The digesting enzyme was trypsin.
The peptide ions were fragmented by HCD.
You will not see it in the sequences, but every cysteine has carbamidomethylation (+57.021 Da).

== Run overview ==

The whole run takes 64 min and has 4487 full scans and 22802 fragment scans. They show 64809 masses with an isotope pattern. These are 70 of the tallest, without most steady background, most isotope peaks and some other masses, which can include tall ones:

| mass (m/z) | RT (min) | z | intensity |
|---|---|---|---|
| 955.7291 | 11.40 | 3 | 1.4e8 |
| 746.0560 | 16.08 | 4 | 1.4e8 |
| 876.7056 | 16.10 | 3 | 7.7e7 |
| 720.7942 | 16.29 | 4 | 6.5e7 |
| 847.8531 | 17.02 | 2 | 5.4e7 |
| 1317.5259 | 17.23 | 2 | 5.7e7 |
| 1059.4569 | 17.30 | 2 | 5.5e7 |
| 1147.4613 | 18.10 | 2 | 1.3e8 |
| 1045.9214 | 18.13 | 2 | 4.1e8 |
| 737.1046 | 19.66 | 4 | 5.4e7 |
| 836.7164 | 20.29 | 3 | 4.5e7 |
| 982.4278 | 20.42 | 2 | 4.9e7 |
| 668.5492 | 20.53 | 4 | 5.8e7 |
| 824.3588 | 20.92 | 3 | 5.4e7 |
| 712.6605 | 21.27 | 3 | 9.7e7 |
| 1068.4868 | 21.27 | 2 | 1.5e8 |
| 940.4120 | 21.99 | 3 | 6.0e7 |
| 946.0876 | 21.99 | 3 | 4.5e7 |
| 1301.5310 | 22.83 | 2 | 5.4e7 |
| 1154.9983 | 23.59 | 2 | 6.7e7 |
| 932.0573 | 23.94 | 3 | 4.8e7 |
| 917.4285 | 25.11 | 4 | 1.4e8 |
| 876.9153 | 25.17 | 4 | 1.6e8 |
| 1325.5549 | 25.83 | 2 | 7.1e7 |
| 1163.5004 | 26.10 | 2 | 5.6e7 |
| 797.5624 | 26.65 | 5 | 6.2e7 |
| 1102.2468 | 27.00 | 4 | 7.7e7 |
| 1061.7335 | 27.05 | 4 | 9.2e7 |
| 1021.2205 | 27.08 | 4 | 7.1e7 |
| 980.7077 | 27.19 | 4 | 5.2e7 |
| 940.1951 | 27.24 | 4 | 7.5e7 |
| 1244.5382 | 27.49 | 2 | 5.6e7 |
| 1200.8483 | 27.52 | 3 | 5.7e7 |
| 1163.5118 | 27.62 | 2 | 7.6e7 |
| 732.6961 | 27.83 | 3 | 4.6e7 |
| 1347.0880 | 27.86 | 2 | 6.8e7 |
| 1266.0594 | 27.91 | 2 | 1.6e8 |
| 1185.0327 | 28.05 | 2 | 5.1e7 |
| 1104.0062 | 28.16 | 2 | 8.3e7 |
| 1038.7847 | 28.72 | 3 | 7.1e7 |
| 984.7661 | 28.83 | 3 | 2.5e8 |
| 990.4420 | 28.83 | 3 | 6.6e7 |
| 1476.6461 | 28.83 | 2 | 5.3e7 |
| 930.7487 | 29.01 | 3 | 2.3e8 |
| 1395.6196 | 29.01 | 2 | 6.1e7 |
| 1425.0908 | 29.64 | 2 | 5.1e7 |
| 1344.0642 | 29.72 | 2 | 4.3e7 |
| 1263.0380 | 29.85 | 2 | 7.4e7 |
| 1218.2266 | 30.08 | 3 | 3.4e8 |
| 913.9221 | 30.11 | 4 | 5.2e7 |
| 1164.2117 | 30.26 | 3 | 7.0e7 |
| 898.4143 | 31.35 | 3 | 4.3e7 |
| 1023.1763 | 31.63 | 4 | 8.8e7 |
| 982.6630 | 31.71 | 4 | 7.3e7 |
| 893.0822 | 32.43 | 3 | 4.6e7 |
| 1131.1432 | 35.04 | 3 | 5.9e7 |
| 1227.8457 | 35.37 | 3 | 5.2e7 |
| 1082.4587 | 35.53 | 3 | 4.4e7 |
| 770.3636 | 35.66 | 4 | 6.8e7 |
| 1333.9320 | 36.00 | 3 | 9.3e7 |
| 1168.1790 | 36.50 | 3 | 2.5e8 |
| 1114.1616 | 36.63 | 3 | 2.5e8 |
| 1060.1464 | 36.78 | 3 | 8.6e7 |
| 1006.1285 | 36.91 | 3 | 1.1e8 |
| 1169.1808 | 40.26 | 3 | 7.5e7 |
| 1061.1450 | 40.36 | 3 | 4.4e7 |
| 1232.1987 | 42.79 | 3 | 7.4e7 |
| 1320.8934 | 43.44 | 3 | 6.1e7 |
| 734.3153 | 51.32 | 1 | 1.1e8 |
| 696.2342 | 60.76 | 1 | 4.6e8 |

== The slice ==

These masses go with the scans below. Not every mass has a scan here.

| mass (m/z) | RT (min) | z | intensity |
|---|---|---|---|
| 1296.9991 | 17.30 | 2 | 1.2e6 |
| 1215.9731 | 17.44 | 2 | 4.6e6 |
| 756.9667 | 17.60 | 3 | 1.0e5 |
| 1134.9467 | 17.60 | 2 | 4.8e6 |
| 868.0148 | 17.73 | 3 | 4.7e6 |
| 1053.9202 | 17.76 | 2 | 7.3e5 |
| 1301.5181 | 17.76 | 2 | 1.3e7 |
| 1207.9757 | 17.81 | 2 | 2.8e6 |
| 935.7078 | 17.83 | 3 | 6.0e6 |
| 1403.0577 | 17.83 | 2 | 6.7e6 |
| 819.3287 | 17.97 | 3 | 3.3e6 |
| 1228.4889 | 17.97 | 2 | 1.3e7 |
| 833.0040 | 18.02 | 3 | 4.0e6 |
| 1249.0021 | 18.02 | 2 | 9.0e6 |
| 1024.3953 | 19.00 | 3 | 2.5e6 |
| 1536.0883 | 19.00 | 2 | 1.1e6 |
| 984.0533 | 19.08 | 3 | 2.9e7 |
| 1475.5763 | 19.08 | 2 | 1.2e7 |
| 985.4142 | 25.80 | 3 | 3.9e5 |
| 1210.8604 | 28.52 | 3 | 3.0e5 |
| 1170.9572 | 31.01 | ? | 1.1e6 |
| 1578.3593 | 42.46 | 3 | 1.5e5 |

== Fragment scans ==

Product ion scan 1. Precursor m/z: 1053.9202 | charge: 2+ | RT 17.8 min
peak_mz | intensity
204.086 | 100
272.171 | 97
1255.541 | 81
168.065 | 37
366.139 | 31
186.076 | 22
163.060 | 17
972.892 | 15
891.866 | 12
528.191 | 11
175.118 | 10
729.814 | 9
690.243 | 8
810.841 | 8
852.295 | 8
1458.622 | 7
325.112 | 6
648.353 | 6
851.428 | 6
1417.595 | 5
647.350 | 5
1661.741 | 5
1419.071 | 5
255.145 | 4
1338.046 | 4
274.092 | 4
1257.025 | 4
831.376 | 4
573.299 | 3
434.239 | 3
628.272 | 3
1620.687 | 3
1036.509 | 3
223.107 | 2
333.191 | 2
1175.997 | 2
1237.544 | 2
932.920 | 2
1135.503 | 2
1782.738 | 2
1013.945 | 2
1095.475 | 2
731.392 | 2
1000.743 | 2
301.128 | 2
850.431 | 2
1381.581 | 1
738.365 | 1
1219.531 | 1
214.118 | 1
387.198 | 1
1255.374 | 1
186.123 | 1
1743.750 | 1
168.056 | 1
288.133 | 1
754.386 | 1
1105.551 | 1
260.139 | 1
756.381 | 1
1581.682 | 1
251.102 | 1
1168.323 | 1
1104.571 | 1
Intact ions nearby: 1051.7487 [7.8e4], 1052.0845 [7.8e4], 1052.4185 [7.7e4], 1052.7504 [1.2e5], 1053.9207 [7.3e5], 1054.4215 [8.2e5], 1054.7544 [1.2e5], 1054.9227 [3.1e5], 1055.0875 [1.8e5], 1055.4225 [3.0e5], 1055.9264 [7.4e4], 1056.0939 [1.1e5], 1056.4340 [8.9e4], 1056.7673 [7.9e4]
Annotation: y1 +R = 175.118, y2 +P = 272.171, y3 +D = 387.198, y5 +SV = 573.299, b2 +SY = 251.102, y2-NH3 = 255.145, a2 = 223.107, ox HexNAc-2H2O = 168.065, ox HexNAc-H2O = 186.076, ox HexNAc = 204.086, ox HexHexNAc = 366.139, ox Hex2HexNAc = 528.191, Y1(2+) = 628.272, Y2(2+) = 729.814, Y3(2+) = 810.841, Y4(2+) = 891.866, Y5(2+) = 972.892, Y1 = 1255.541, Y2 = 1458.622, Y3 = 1620.687, Y4 = 1782.738
Putative peptide: SYNDSVDPR with an N-glycan of about 1054 Da, composition not settled
How sure: high, 90%

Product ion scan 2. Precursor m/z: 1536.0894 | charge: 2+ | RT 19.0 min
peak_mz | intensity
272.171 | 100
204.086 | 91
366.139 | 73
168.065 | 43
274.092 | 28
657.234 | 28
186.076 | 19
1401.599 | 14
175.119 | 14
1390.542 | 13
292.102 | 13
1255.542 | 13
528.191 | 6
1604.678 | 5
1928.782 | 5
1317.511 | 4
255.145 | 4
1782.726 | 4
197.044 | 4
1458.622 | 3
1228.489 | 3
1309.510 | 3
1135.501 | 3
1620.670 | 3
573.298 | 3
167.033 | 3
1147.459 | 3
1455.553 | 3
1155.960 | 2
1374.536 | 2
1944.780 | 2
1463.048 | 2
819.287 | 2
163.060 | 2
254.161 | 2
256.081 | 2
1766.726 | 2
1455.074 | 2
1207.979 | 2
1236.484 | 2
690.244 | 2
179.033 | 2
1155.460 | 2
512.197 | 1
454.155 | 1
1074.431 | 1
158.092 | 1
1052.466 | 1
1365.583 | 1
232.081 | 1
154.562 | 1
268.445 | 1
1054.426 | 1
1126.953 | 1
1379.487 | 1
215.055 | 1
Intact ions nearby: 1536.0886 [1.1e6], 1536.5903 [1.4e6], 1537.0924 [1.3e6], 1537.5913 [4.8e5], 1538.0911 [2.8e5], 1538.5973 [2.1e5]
Annotation: y1 +R = 175.119, y2 +P = 272.171, y5 +SVD = 573.298, y1-NH3 = 158.092, y2-H2O = 254.161, y2-NH3 = 255.145, ox HexNAc-2H2O = 168.065, ox HexNAc-H2O = 186.076, ox HexNAc = 204.086, ox NeuAc-H2O = 274.092, ox NeuAc = 292.102, ox HexHexNAc = 366.139, ox HexHexNAcFuc = 512.197, ox Hex2HexNAc = 528.191, ox HexHexNAcNeuAc = 657.234, Y0 = 1052.466, Y1 = 1255.542, Y1+Fuc = 1401.599, Y2 = 1458.622, Y2+Fuc = 1604.678, Y3 = 1620.670, Y4 = 1782.726, Y5 = 1944.780
Putative peptide: SYN(+2018.71)DSVDPR
How sure: high, 90%

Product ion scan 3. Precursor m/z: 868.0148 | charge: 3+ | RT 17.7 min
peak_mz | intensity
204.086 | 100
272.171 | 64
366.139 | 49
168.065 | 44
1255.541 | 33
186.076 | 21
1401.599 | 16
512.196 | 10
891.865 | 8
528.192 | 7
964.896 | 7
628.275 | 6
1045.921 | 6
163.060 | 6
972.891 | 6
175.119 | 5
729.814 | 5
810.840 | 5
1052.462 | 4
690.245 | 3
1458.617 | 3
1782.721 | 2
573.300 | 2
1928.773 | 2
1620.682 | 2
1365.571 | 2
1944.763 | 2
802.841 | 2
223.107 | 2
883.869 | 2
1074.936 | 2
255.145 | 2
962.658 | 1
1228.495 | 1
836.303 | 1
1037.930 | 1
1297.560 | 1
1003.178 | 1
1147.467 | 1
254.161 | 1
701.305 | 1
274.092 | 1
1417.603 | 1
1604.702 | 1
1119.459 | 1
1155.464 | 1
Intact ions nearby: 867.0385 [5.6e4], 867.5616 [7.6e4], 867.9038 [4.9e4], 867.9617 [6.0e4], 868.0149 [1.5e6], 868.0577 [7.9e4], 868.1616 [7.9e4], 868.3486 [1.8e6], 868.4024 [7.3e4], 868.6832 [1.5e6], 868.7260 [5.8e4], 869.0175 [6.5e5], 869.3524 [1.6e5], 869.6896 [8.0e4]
Annotation: y1 +R = 175.119, y2 +P = 272.171, y5 +SVD = 573.300, y2-H2O = 254.161, y2-NH3 = 255.145, a2 = 223.107, ox HexNAc-2H2O = 168.065, ox HexNAc-H2O = 186.076, ox HexNAc = 204.086, ox HexHexNAc = 366.139, ox HexHexNAcFuc = 512.196, ox Hex2HexNAc = 528.192, Y1(2+) = 628.275, Y1+Fuc(2+) = 701.305, Y2(2+) = 729.814, Y2+Fuc(2+) = 802.841, Y3(2+) = 810.840, Y4(2+) = 891.865, Y5(2+) = 972.891, Y0 = 1052.462, Y1 = 1255.541, Y1+Fuc = 1401.599, Y2 = 1458.617, Y2+Fuc = 1604.702, Y3 = 1620.682, Y4 = 1782.721, Y5 = 1944.763
Putative peptide: SYNDSVDPR plus an N-glycan near 1550 Da; its composition is open
How sure: high, 90%

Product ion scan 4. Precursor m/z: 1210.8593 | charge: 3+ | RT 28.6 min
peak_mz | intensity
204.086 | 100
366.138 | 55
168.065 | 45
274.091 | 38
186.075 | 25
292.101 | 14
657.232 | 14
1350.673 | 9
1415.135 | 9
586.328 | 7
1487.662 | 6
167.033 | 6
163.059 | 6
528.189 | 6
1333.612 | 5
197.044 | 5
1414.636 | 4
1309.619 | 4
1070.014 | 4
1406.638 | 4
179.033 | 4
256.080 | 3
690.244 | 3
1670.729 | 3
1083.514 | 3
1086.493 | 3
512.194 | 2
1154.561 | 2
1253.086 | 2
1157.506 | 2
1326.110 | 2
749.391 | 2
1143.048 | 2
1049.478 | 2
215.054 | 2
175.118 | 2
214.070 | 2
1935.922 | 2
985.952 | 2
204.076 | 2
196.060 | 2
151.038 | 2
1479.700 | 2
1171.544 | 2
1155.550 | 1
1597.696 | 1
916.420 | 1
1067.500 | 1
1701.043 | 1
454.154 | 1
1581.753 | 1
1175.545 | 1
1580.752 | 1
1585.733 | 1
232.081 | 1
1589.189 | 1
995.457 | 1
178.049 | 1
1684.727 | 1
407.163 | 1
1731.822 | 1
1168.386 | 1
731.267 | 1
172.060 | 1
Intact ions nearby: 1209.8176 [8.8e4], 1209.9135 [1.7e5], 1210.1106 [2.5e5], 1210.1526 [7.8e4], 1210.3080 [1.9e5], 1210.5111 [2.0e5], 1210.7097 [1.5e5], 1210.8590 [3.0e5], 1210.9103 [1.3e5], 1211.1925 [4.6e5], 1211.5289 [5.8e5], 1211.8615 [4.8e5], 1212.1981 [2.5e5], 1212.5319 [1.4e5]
Annotation: y1 +R = 175.118, y5 = 586.328, y6 +Y = 749.391, y9 +GNY = 1083.514, y10 +A = 1154.561, y12 +PV = 1350.673, y14 +TE = 1580.752, ox HexNAc-2H2O = 168.065, ox HexNAc-H2O = 186.075, ox HexNAc = 204.086, ox NeuAc-H2O = 274.091, ox NeuAc = 292.101, ox HexHexNAc = 366.138, ox HexHexNAcFuc = 512.194, ox Hex2HexNAc = 528.189, ox HexHexNAcNeuAc = 657.232, Y1(2+) = 1070.014, Y1+Fuc(2+) = 1143.048, Y2(2+) = 1171.544, Y5(2+) = 1414.636, Y5(2+) iso1 = 1415.135, y14 iso1 = 1581.753
Putative peptide: LN(+1694.60)QTEPVAGNYYPVNTR
How sure: high, 90%

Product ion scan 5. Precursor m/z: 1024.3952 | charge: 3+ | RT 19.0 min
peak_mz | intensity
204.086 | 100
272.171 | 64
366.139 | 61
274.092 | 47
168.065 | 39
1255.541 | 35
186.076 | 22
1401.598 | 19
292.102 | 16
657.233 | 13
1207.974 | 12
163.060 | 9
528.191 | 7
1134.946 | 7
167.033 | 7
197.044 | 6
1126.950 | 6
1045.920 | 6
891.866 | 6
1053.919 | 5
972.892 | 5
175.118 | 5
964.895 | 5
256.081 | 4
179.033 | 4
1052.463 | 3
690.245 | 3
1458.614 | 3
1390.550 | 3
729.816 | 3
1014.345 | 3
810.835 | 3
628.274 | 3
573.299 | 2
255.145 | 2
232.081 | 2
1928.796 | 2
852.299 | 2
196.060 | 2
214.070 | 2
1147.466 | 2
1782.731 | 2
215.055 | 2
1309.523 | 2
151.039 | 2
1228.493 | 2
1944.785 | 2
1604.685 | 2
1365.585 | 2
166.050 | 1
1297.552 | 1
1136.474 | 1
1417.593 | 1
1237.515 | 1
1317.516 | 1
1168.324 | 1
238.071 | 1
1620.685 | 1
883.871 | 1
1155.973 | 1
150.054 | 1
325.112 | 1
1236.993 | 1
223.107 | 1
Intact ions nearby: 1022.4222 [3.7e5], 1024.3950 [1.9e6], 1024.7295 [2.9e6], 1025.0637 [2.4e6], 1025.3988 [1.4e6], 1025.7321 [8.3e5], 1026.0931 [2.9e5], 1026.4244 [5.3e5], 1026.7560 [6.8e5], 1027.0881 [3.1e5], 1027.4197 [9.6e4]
Annotation: y1 +R = 175.118, y2 +P = 272.171, y5 +SVD = 573.299, y2-NH3 = 255.145, a2 = 223.107, ox HexNAc-2H2O = 168.065, ox HexNAc-H2O = 186.076, ox HexNAc = 204.086, ox NeuAc-H2O = 274.092, ox NeuAc = 292.102, ox HexHexNAc = 366.139, ox Hex2HexNAc = 528.191, Y1(2+) = 628.274, ox HexHexNAcNeuAc = 657.233, Y2(2+) = 729.816, Y3(2+) = 810.835, Y4(2+) = 891.866, Y5(2+) = 972.892, Y0 = 1052.463, Y1 = 1255.541, Y1+Fuc = 1401.598, Y2 = 1458.614, Y2+Fuc = 1604.685, Y3 = 1620.685, Y4 = 1782.731, Y5 = 1944.785
Putative peptide: SYN(+2018.71)DSVDPR
How sure: high, 90%

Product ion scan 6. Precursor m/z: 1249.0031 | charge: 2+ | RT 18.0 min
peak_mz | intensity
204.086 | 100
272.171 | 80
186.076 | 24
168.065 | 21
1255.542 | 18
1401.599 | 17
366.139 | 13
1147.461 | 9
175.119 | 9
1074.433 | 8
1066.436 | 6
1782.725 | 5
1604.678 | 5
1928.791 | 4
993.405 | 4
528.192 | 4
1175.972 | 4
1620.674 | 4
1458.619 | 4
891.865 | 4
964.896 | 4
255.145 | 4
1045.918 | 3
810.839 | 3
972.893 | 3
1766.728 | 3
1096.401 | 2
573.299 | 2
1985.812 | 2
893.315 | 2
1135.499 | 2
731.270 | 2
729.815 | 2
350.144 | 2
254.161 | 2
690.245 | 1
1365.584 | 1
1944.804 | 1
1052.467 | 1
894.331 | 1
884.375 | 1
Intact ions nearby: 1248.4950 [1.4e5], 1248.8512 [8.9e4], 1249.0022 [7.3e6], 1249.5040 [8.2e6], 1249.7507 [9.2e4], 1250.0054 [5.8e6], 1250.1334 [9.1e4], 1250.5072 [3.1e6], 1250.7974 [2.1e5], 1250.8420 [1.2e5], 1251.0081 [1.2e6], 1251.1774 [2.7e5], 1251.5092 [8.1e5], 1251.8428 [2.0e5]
Annotation: y1 +R = 175.119, y2 +P = 272.171, y5 +SVD = 573.299, y2-H2O = 254.161, y2-NH3 = 255.145, ox HexNAc-2H2O = 168.065, ox HexNAc-H2O = 186.076, ox HexNAc = 204.086, ox HexHexNAc = 366.139, ox Hex2HexNAc = 528.192, Y2(2+) = 729.815, Y3(2+) = 810.839, Y4(2+) = 891.865, Y5(2+) = 972.893, Y0 = 1052.467, Y1 = 1255.542, Y1+Fuc = 1401.599, Y2 = 1458.619, Y2+Fuc = 1604.678, Y3 = 1620.674, Y4 = 1782.725, Y5 = 1944.804
Putative peptide: SYN(+1444.53)DSVDPR
How sure: high, 90%

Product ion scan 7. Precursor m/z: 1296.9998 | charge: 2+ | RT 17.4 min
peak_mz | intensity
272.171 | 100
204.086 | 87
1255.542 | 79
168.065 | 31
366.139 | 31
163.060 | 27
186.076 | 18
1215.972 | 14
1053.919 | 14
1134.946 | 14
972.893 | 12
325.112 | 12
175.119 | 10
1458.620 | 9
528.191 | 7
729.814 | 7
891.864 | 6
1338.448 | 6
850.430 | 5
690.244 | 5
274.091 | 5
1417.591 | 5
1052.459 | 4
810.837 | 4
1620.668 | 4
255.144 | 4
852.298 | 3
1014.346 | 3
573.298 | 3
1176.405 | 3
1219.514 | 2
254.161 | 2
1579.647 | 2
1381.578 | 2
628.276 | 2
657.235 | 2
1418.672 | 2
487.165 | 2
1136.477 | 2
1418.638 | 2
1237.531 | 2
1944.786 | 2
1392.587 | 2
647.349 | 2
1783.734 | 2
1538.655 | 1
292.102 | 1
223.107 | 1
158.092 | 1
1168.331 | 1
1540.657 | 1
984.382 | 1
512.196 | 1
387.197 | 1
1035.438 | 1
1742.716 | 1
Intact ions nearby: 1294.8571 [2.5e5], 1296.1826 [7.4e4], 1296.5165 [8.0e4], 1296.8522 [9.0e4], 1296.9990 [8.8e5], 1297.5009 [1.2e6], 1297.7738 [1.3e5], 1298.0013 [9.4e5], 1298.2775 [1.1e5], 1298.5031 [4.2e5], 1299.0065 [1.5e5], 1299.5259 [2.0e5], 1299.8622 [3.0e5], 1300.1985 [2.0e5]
Annotation: y1 +R = 175.119, y2 +P = 272.171, y3 +D = 387.197, y5 +SV = 573.298, y1-NH3 = 158.092, y2-H2O = 254.161, y2-NH3 = 255.144, a2 = 223.107, ox HexNAc-2H2O = 168.065, ox HexNAc-H2O = 186.076, ox HexNAc = 204.086, ox HexHexNAc = 366.139, ox Hex2HexNAc = 528.191, Y1(2+) = 628.276, Y2(2+) = 729.814, Y3(2+) = 810.837, Y4(2+) = 891.864, Y5(2+) = 972.893, Y0 = 1052.459, Y1 = 1255.542, Y2 = 1458.620, Y3 = 1620.668, Y5 = 1944.786
Putative peptide: SYNDSVDPR, glycosylated (about 1541 Da of glycan, composition uncertain)
How sure: high, 90%

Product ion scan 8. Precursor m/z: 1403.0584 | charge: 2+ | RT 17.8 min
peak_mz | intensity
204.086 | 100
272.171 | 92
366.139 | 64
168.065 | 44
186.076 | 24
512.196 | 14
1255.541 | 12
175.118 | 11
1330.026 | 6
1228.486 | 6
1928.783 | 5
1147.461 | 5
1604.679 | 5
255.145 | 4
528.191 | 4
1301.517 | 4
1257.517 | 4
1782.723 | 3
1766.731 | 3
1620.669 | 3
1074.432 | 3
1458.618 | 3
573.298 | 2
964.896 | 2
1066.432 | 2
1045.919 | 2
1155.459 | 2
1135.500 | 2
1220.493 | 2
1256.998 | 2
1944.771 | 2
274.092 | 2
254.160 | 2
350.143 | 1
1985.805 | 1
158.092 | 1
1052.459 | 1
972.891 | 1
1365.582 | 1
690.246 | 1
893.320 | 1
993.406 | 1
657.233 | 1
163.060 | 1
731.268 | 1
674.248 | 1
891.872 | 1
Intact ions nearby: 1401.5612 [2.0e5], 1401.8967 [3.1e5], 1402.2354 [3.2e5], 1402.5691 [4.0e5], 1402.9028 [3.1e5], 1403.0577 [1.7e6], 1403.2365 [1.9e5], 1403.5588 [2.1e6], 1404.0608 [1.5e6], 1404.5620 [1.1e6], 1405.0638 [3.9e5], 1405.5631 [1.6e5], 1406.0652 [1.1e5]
Annotation: y1 +R = 175.118, y2 +P = 272.171, y5 +SVD = 573.298, y1-NH3 = 158.092, y2-H2O = 254.160, y2-NH3 = 255.145, ox HexNAc-2H2O = 168.065, ox HexNAc-H2O = 186.076, ox HexNAc = 204.086, ox HexHexNAc = 366.139, ox HexHexNAcFuc = 512.196, ox Hex2HexNAc = 528.191, Y4(2+) = 891.872, Y5(2+) = 972.891, Y0 = 1052.459, Y1 = 1255.541, Y2 = 1458.618, Y2+Fuc = 1604.679, Y3 = 1620.669, Y4 = 1782.723, Y5 = 1944.771
Putative peptide: SYNDSVDPR plus an N-glycan near 1753 Da; its composition is open
How sure: high, 90%

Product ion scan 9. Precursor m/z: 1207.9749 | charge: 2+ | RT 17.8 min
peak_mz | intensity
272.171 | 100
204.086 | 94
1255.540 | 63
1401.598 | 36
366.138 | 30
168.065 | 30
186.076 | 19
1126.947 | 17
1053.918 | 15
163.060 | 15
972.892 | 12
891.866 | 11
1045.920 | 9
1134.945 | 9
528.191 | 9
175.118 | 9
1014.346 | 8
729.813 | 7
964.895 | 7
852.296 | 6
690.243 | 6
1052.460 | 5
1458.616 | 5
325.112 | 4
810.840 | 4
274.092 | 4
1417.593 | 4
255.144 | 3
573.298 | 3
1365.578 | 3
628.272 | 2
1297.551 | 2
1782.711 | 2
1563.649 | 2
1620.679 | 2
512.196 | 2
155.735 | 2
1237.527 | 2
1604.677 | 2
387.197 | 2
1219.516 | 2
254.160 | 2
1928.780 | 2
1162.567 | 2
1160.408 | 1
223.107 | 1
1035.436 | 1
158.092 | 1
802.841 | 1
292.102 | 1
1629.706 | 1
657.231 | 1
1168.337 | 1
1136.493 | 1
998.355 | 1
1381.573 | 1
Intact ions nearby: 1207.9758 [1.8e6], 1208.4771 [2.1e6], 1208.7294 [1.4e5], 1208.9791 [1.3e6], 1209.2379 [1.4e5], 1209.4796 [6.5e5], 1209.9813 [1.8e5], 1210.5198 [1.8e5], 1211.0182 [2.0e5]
Annotation: y1 +R = 175.118, y2 +P = 272.171, y3 +D = 387.197, y5 +SV = 573.298, y1-NH3 = 158.092, y2-H2O = 254.160, y2-NH3 = 255.144, a2 = 223.107, ox HexNAc-2H2O = 168.065, ox HexNAc-H2O = 186.076, ox HexNAc = 204.086, ox HexHexNAc = 366.138, ox HexHexNAcFuc = 512.196, ox Hex2HexNAc = 528.191, Y1(2+) = 628.272, Y2(2+) = 729.813, Y2+Fuc(2+) = 802.841, Y3(2+) = 810.840, Y4(2+) = 891.866, Y5(2+) = 972.892, Y0 = 1052.460, Y1 = 1255.540, Y1+Fuc = 1401.598, Y2 = 1458.616, Y2+Fuc = 1604.677, Y3 = 1620.679, Y4 = 1782.711
Putative peptide: SYNDSVDPR plus an N-glycan near 1362 Da; its composition is open
How sure: high, 90%

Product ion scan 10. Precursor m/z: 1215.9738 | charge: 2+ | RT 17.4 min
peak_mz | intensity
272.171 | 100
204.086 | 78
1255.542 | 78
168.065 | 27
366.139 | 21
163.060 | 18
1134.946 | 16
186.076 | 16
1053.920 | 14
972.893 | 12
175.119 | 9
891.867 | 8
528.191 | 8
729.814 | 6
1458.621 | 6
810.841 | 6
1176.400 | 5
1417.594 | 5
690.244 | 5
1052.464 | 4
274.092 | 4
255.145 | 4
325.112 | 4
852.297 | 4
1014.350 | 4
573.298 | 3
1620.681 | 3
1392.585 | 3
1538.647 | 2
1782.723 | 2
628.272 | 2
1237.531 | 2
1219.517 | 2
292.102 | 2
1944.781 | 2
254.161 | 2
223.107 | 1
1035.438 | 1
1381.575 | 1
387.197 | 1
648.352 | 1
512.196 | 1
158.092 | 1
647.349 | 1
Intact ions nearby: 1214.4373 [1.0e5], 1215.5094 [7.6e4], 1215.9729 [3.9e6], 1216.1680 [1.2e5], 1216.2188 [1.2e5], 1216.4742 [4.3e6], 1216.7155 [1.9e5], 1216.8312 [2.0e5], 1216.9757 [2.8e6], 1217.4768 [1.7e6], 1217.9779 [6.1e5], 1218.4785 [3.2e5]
Annotation: y1 +R = 175.119, y2 +P = 272.171, y3 +D = 387.197, y5 +SV = 573.298, y1-NH3 = 158.092, y2-H2O = 254.161, y2-NH3 = 255.145, a2 = 223.107, ox HexNAc-2H2O = 168.065, ox HexNAc-H2O = 186.076, ox HexNAc = 204.086, ox HexHexNAc = 366.139, ox Hex2HexNAc = 528.191, Y1(2+) = 628.272, Y2(2+) = 729.814, Y3(2+) = 810.841, Y4(2+) = 891.867, Y5(2+) = 972.893, Y0 = 1052.464, Y1 = 1255.542, Y2 = 1458.621, Y3 = 1620.681, Y4 = 1782.723, Y5 = 1944.781
Putative peptide: SYNDSVDPR plus an N-glycan near 1378 Da; its composition is open
How sure: high, 90%

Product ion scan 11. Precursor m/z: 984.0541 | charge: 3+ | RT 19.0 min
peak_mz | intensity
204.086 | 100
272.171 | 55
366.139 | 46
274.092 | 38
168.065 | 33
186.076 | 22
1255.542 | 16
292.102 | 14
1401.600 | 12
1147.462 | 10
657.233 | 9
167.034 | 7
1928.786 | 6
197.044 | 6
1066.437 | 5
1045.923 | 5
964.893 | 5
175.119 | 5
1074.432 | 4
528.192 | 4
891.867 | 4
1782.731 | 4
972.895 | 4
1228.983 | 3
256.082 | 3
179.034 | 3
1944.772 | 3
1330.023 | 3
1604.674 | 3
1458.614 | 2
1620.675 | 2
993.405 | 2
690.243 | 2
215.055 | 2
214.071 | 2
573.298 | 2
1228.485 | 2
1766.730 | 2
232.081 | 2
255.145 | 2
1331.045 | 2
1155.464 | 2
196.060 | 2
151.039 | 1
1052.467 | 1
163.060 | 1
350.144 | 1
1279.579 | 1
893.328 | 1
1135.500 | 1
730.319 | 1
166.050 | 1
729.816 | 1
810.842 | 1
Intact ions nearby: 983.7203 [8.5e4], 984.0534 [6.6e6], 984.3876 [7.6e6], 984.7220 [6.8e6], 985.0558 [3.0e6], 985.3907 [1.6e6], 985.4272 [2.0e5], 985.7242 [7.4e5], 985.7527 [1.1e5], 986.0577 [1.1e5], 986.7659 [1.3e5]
Annotation: y1 +R = 175.119, y2 +P = 272.171, y5 +SVD = 573.298, y2-NH3 = 255.145, ox HexNAc-2H2O = 168.065, ox HexNAc-H2O = 186.076, ox HexNAc = 204.086, ox NeuAc-H2O = 274.092, ox NeuAc = 292.102, ox HexHexNAc = 366.139, ox Hex2HexNAc = 528.192, ox HexHexNAcNeuAc = 657.233, Y2(2+) = 729.816, Y3(2+) = 810.842, Y4(2+) = 891.867, Y5(2+) = 972.895, Y0 = 1052.467, Y1 = 1255.542, Y1+Fuc = 1401.600, Y2 = 1458.614, Y2+Fuc = 1604.674, Y3 = 1620.675, Y4 = 1782.731, Y5 = 1944.772, Y2(2+) iso1 = 730.319
Putative peptide: SYN(+1897.68)DSVDPR
How sure: high, 90%

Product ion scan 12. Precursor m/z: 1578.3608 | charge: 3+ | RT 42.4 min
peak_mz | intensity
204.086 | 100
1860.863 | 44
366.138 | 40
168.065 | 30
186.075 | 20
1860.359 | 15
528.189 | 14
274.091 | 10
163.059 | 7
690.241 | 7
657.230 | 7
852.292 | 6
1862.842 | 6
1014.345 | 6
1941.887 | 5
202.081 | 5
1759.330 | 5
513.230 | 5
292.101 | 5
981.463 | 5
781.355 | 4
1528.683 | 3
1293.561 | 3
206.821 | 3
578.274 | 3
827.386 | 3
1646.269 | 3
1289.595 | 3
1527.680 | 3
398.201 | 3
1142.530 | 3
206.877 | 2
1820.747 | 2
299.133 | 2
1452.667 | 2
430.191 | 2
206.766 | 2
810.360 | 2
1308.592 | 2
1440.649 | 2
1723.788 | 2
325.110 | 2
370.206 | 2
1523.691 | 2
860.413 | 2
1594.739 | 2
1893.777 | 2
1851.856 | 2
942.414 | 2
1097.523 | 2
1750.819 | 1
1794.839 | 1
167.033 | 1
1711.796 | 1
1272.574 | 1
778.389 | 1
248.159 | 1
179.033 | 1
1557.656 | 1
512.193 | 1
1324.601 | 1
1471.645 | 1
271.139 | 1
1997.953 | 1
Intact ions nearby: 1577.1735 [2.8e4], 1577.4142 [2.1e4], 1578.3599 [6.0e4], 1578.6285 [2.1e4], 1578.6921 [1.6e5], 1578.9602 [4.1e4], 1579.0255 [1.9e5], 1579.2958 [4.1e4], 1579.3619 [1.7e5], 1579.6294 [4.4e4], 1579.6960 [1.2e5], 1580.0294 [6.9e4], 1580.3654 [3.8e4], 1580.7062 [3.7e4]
Annotation: no assignments
Putative peptide: not identified

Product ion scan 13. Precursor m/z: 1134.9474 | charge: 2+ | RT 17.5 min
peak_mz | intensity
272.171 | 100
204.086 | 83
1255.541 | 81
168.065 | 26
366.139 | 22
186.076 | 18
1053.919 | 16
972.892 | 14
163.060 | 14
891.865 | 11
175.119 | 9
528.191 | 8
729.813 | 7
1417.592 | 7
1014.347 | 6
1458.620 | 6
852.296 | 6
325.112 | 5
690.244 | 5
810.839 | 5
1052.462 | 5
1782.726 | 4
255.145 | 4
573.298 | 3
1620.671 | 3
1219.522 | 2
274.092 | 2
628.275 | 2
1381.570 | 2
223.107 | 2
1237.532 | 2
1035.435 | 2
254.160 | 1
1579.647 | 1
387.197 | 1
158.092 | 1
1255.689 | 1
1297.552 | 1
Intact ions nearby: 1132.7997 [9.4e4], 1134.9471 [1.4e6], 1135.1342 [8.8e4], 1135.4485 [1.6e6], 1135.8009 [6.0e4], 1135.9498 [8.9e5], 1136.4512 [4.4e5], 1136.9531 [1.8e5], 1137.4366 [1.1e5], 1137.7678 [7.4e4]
Annotation: y1 +R = 175.119, y2 +P = 272.171, y3 +D = 387.197, y5 +SV = 573.298, y1-NH3 = 158.092, y2-H2O = 254.160, y2-NH3 = 255.145, a2 = 223.107, ox HexNAc-2H2O = 168.065, ox HexNAc-H2O = 186.076, ox HexNAc = 204.086, ox HexHexNAc = 366.139, ox Hex2HexNAc = 528.191, Y1(2+) = 628.275, Y2(2+) = 729.813, Y3(2+) = 810.839, Y4(2+) = 891.865, Y5(2+) = 972.892, Y0 = 1052.462, Y1 = 1255.541, Y2 = 1458.620, Y3 = 1620.671, Y4 = 1782.726
Putative peptide: SYN(+1216.42)DSVDPR
How sure: high, 90%

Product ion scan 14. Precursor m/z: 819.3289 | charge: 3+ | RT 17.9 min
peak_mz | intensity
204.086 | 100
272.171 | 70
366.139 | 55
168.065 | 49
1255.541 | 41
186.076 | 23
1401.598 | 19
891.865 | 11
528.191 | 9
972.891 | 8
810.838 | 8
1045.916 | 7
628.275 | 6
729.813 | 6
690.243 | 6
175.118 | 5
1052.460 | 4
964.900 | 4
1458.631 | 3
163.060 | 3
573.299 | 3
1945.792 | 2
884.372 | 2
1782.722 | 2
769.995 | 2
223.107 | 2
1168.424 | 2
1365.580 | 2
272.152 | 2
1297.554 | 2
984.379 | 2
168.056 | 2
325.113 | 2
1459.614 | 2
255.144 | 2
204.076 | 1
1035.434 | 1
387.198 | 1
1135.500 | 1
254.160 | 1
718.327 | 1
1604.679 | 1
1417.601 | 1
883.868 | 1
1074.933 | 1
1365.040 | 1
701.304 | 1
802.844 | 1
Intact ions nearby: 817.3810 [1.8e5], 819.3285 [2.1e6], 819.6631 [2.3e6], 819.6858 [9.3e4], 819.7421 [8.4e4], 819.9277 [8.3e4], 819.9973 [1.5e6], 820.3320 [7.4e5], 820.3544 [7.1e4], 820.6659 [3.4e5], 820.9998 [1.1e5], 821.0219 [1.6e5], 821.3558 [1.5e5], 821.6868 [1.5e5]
Annotation: y1 +R = 175.118, y2 +P = 272.171, y3 +D = 387.198, y5 +SV = 573.299, y2-H2O = 254.160, y2-NH3 = 255.144, a2 = 223.107, ox HexNAc-2H2O = 168.065, ox HexNAc-H2O = 186.076, ox HexNAc = 204.086, ox HexHexNAc = 366.139, ox Hex2HexNAc = 528.191, Y1(2+) = 628.275, Y1+Fuc(2+) = 701.304, Y2(2+) = 729.813, Y2+Fuc(2+) = 802.844, Y3(2+) = 810.838, Y4(2+) = 891.865, Y5(2+) = 972.891, Y0 = 1052.460, Y1 = 1255.541, Y1+Fuc = 1401.598, Y2 = 1458.631, Y2+Fuc = 1604.679, Y4 = 1782.722
Putative peptide: SYN(+1403.51)DSVDPR
How sure: high, 90%

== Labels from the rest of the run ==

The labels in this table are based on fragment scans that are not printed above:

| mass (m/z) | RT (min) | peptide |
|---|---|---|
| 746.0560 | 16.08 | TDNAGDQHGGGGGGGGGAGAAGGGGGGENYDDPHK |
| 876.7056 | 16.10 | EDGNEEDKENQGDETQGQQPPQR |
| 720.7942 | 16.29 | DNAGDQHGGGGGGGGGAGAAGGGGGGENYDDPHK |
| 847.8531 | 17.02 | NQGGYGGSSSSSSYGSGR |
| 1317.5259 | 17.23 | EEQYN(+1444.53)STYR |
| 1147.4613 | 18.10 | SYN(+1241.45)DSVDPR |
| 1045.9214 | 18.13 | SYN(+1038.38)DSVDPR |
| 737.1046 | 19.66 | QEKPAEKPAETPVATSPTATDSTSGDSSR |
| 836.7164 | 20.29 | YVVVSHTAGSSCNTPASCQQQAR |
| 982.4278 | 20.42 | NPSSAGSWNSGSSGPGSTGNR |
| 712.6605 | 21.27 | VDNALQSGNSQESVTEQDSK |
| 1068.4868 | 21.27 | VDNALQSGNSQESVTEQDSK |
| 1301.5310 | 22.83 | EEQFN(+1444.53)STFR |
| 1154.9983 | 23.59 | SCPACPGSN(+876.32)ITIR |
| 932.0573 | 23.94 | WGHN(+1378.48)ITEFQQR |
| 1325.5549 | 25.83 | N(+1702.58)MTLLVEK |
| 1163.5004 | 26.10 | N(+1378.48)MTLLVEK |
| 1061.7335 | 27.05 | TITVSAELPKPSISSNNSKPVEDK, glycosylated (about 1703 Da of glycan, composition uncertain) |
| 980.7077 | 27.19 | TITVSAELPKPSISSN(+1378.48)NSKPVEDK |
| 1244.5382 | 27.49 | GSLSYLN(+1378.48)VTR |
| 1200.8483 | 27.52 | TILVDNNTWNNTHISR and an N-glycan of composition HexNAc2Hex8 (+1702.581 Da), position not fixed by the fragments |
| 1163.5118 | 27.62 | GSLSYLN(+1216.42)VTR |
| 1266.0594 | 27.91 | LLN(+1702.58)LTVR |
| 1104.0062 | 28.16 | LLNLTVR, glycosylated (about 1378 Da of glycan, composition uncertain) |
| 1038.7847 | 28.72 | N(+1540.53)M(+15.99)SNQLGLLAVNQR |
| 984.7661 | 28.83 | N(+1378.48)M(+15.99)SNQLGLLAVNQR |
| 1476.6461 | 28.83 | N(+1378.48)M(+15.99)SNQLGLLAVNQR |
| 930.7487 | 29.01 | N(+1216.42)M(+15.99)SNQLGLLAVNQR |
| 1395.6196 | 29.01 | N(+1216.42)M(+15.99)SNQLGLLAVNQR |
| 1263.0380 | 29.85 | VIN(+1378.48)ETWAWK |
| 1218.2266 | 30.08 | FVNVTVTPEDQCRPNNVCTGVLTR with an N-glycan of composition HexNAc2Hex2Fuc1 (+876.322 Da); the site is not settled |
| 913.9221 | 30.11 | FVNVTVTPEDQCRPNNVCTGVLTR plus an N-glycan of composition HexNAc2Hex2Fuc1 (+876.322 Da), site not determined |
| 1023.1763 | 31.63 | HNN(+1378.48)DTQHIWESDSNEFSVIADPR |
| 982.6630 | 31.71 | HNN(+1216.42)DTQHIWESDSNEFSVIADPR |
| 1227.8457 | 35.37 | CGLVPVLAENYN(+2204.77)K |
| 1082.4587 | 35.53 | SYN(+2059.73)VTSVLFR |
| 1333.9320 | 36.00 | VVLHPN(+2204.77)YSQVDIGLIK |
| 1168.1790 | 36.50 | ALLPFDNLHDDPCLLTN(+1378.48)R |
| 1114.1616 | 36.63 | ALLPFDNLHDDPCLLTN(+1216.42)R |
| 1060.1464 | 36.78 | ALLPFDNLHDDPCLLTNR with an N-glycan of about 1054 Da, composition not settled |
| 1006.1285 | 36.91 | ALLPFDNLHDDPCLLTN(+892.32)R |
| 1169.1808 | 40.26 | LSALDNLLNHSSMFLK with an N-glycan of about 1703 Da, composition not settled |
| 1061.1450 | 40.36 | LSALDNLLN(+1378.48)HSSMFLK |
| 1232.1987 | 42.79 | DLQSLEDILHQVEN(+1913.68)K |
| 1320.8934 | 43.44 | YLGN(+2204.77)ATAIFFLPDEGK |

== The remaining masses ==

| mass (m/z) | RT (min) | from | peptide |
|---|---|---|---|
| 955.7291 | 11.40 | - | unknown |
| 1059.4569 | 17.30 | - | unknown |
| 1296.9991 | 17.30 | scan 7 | SYNDSVDPR plus an N-glycan near 1541 Da; its composition is open |
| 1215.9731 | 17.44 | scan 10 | SYNDSVDPR with an N-glycan of about 1378 Da, composition not settled |
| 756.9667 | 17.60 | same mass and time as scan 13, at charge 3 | SYN(+1216.42)DSVDPR |
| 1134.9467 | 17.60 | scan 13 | SYN(+1216.42)DSVDPR |
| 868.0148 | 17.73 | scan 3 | SYNDSVDPR with an N-glycan of about 1550 Da, composition not settled |
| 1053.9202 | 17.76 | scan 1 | SYNDSVDPR with an N-glycan of about 1054 Da, composition not settled |
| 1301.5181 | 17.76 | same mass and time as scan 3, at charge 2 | SYNDSVDPR plus an N-glycan near 1550 Da; its composition is open |
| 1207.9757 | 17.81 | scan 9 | SYNDSVDPR plus an N-glycan near 1362 Da; its composition is open |
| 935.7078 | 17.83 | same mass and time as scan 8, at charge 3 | SYNDSVDPR plus an N-glycan near 1753 Da; its composition is open |
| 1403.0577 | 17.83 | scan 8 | SYNDSVDPR carrying about 1753 Da of N-glycan of unsettled composition |
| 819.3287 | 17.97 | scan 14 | SYN(+1403.51)DSVDPR |
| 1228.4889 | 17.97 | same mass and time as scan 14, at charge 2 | SYN(+1403.51)DSVDPR |
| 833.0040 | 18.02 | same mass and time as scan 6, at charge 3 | SYN(+1444.53)DSVDPR |
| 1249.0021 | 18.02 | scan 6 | SYN(+1444.53)DSVDPR |
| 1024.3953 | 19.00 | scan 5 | SYN(+2018.71)DSVDPR |
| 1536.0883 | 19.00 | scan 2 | SYN(+2018.71)DSVDPR |
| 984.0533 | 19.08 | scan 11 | SYN(+1897.68)DSVDPR |
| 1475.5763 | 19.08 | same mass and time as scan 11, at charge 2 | SYN(+1897.68)DSVDPR |
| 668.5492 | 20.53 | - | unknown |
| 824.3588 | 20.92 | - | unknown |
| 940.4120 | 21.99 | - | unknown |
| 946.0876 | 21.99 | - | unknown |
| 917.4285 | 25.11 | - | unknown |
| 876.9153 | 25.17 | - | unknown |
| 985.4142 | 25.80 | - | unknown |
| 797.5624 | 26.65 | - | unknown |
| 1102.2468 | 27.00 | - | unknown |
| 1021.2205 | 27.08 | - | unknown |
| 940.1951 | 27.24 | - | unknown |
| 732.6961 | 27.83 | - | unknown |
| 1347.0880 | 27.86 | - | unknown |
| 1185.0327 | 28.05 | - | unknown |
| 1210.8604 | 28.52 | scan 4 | LN(+1694.60)QTEPVAGNYYPVNTR |
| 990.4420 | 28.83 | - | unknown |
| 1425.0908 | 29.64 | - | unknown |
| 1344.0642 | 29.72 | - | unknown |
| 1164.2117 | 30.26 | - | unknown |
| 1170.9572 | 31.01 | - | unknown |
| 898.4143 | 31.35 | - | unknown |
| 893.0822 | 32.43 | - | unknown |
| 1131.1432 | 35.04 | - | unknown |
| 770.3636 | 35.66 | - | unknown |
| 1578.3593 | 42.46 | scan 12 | unknown |
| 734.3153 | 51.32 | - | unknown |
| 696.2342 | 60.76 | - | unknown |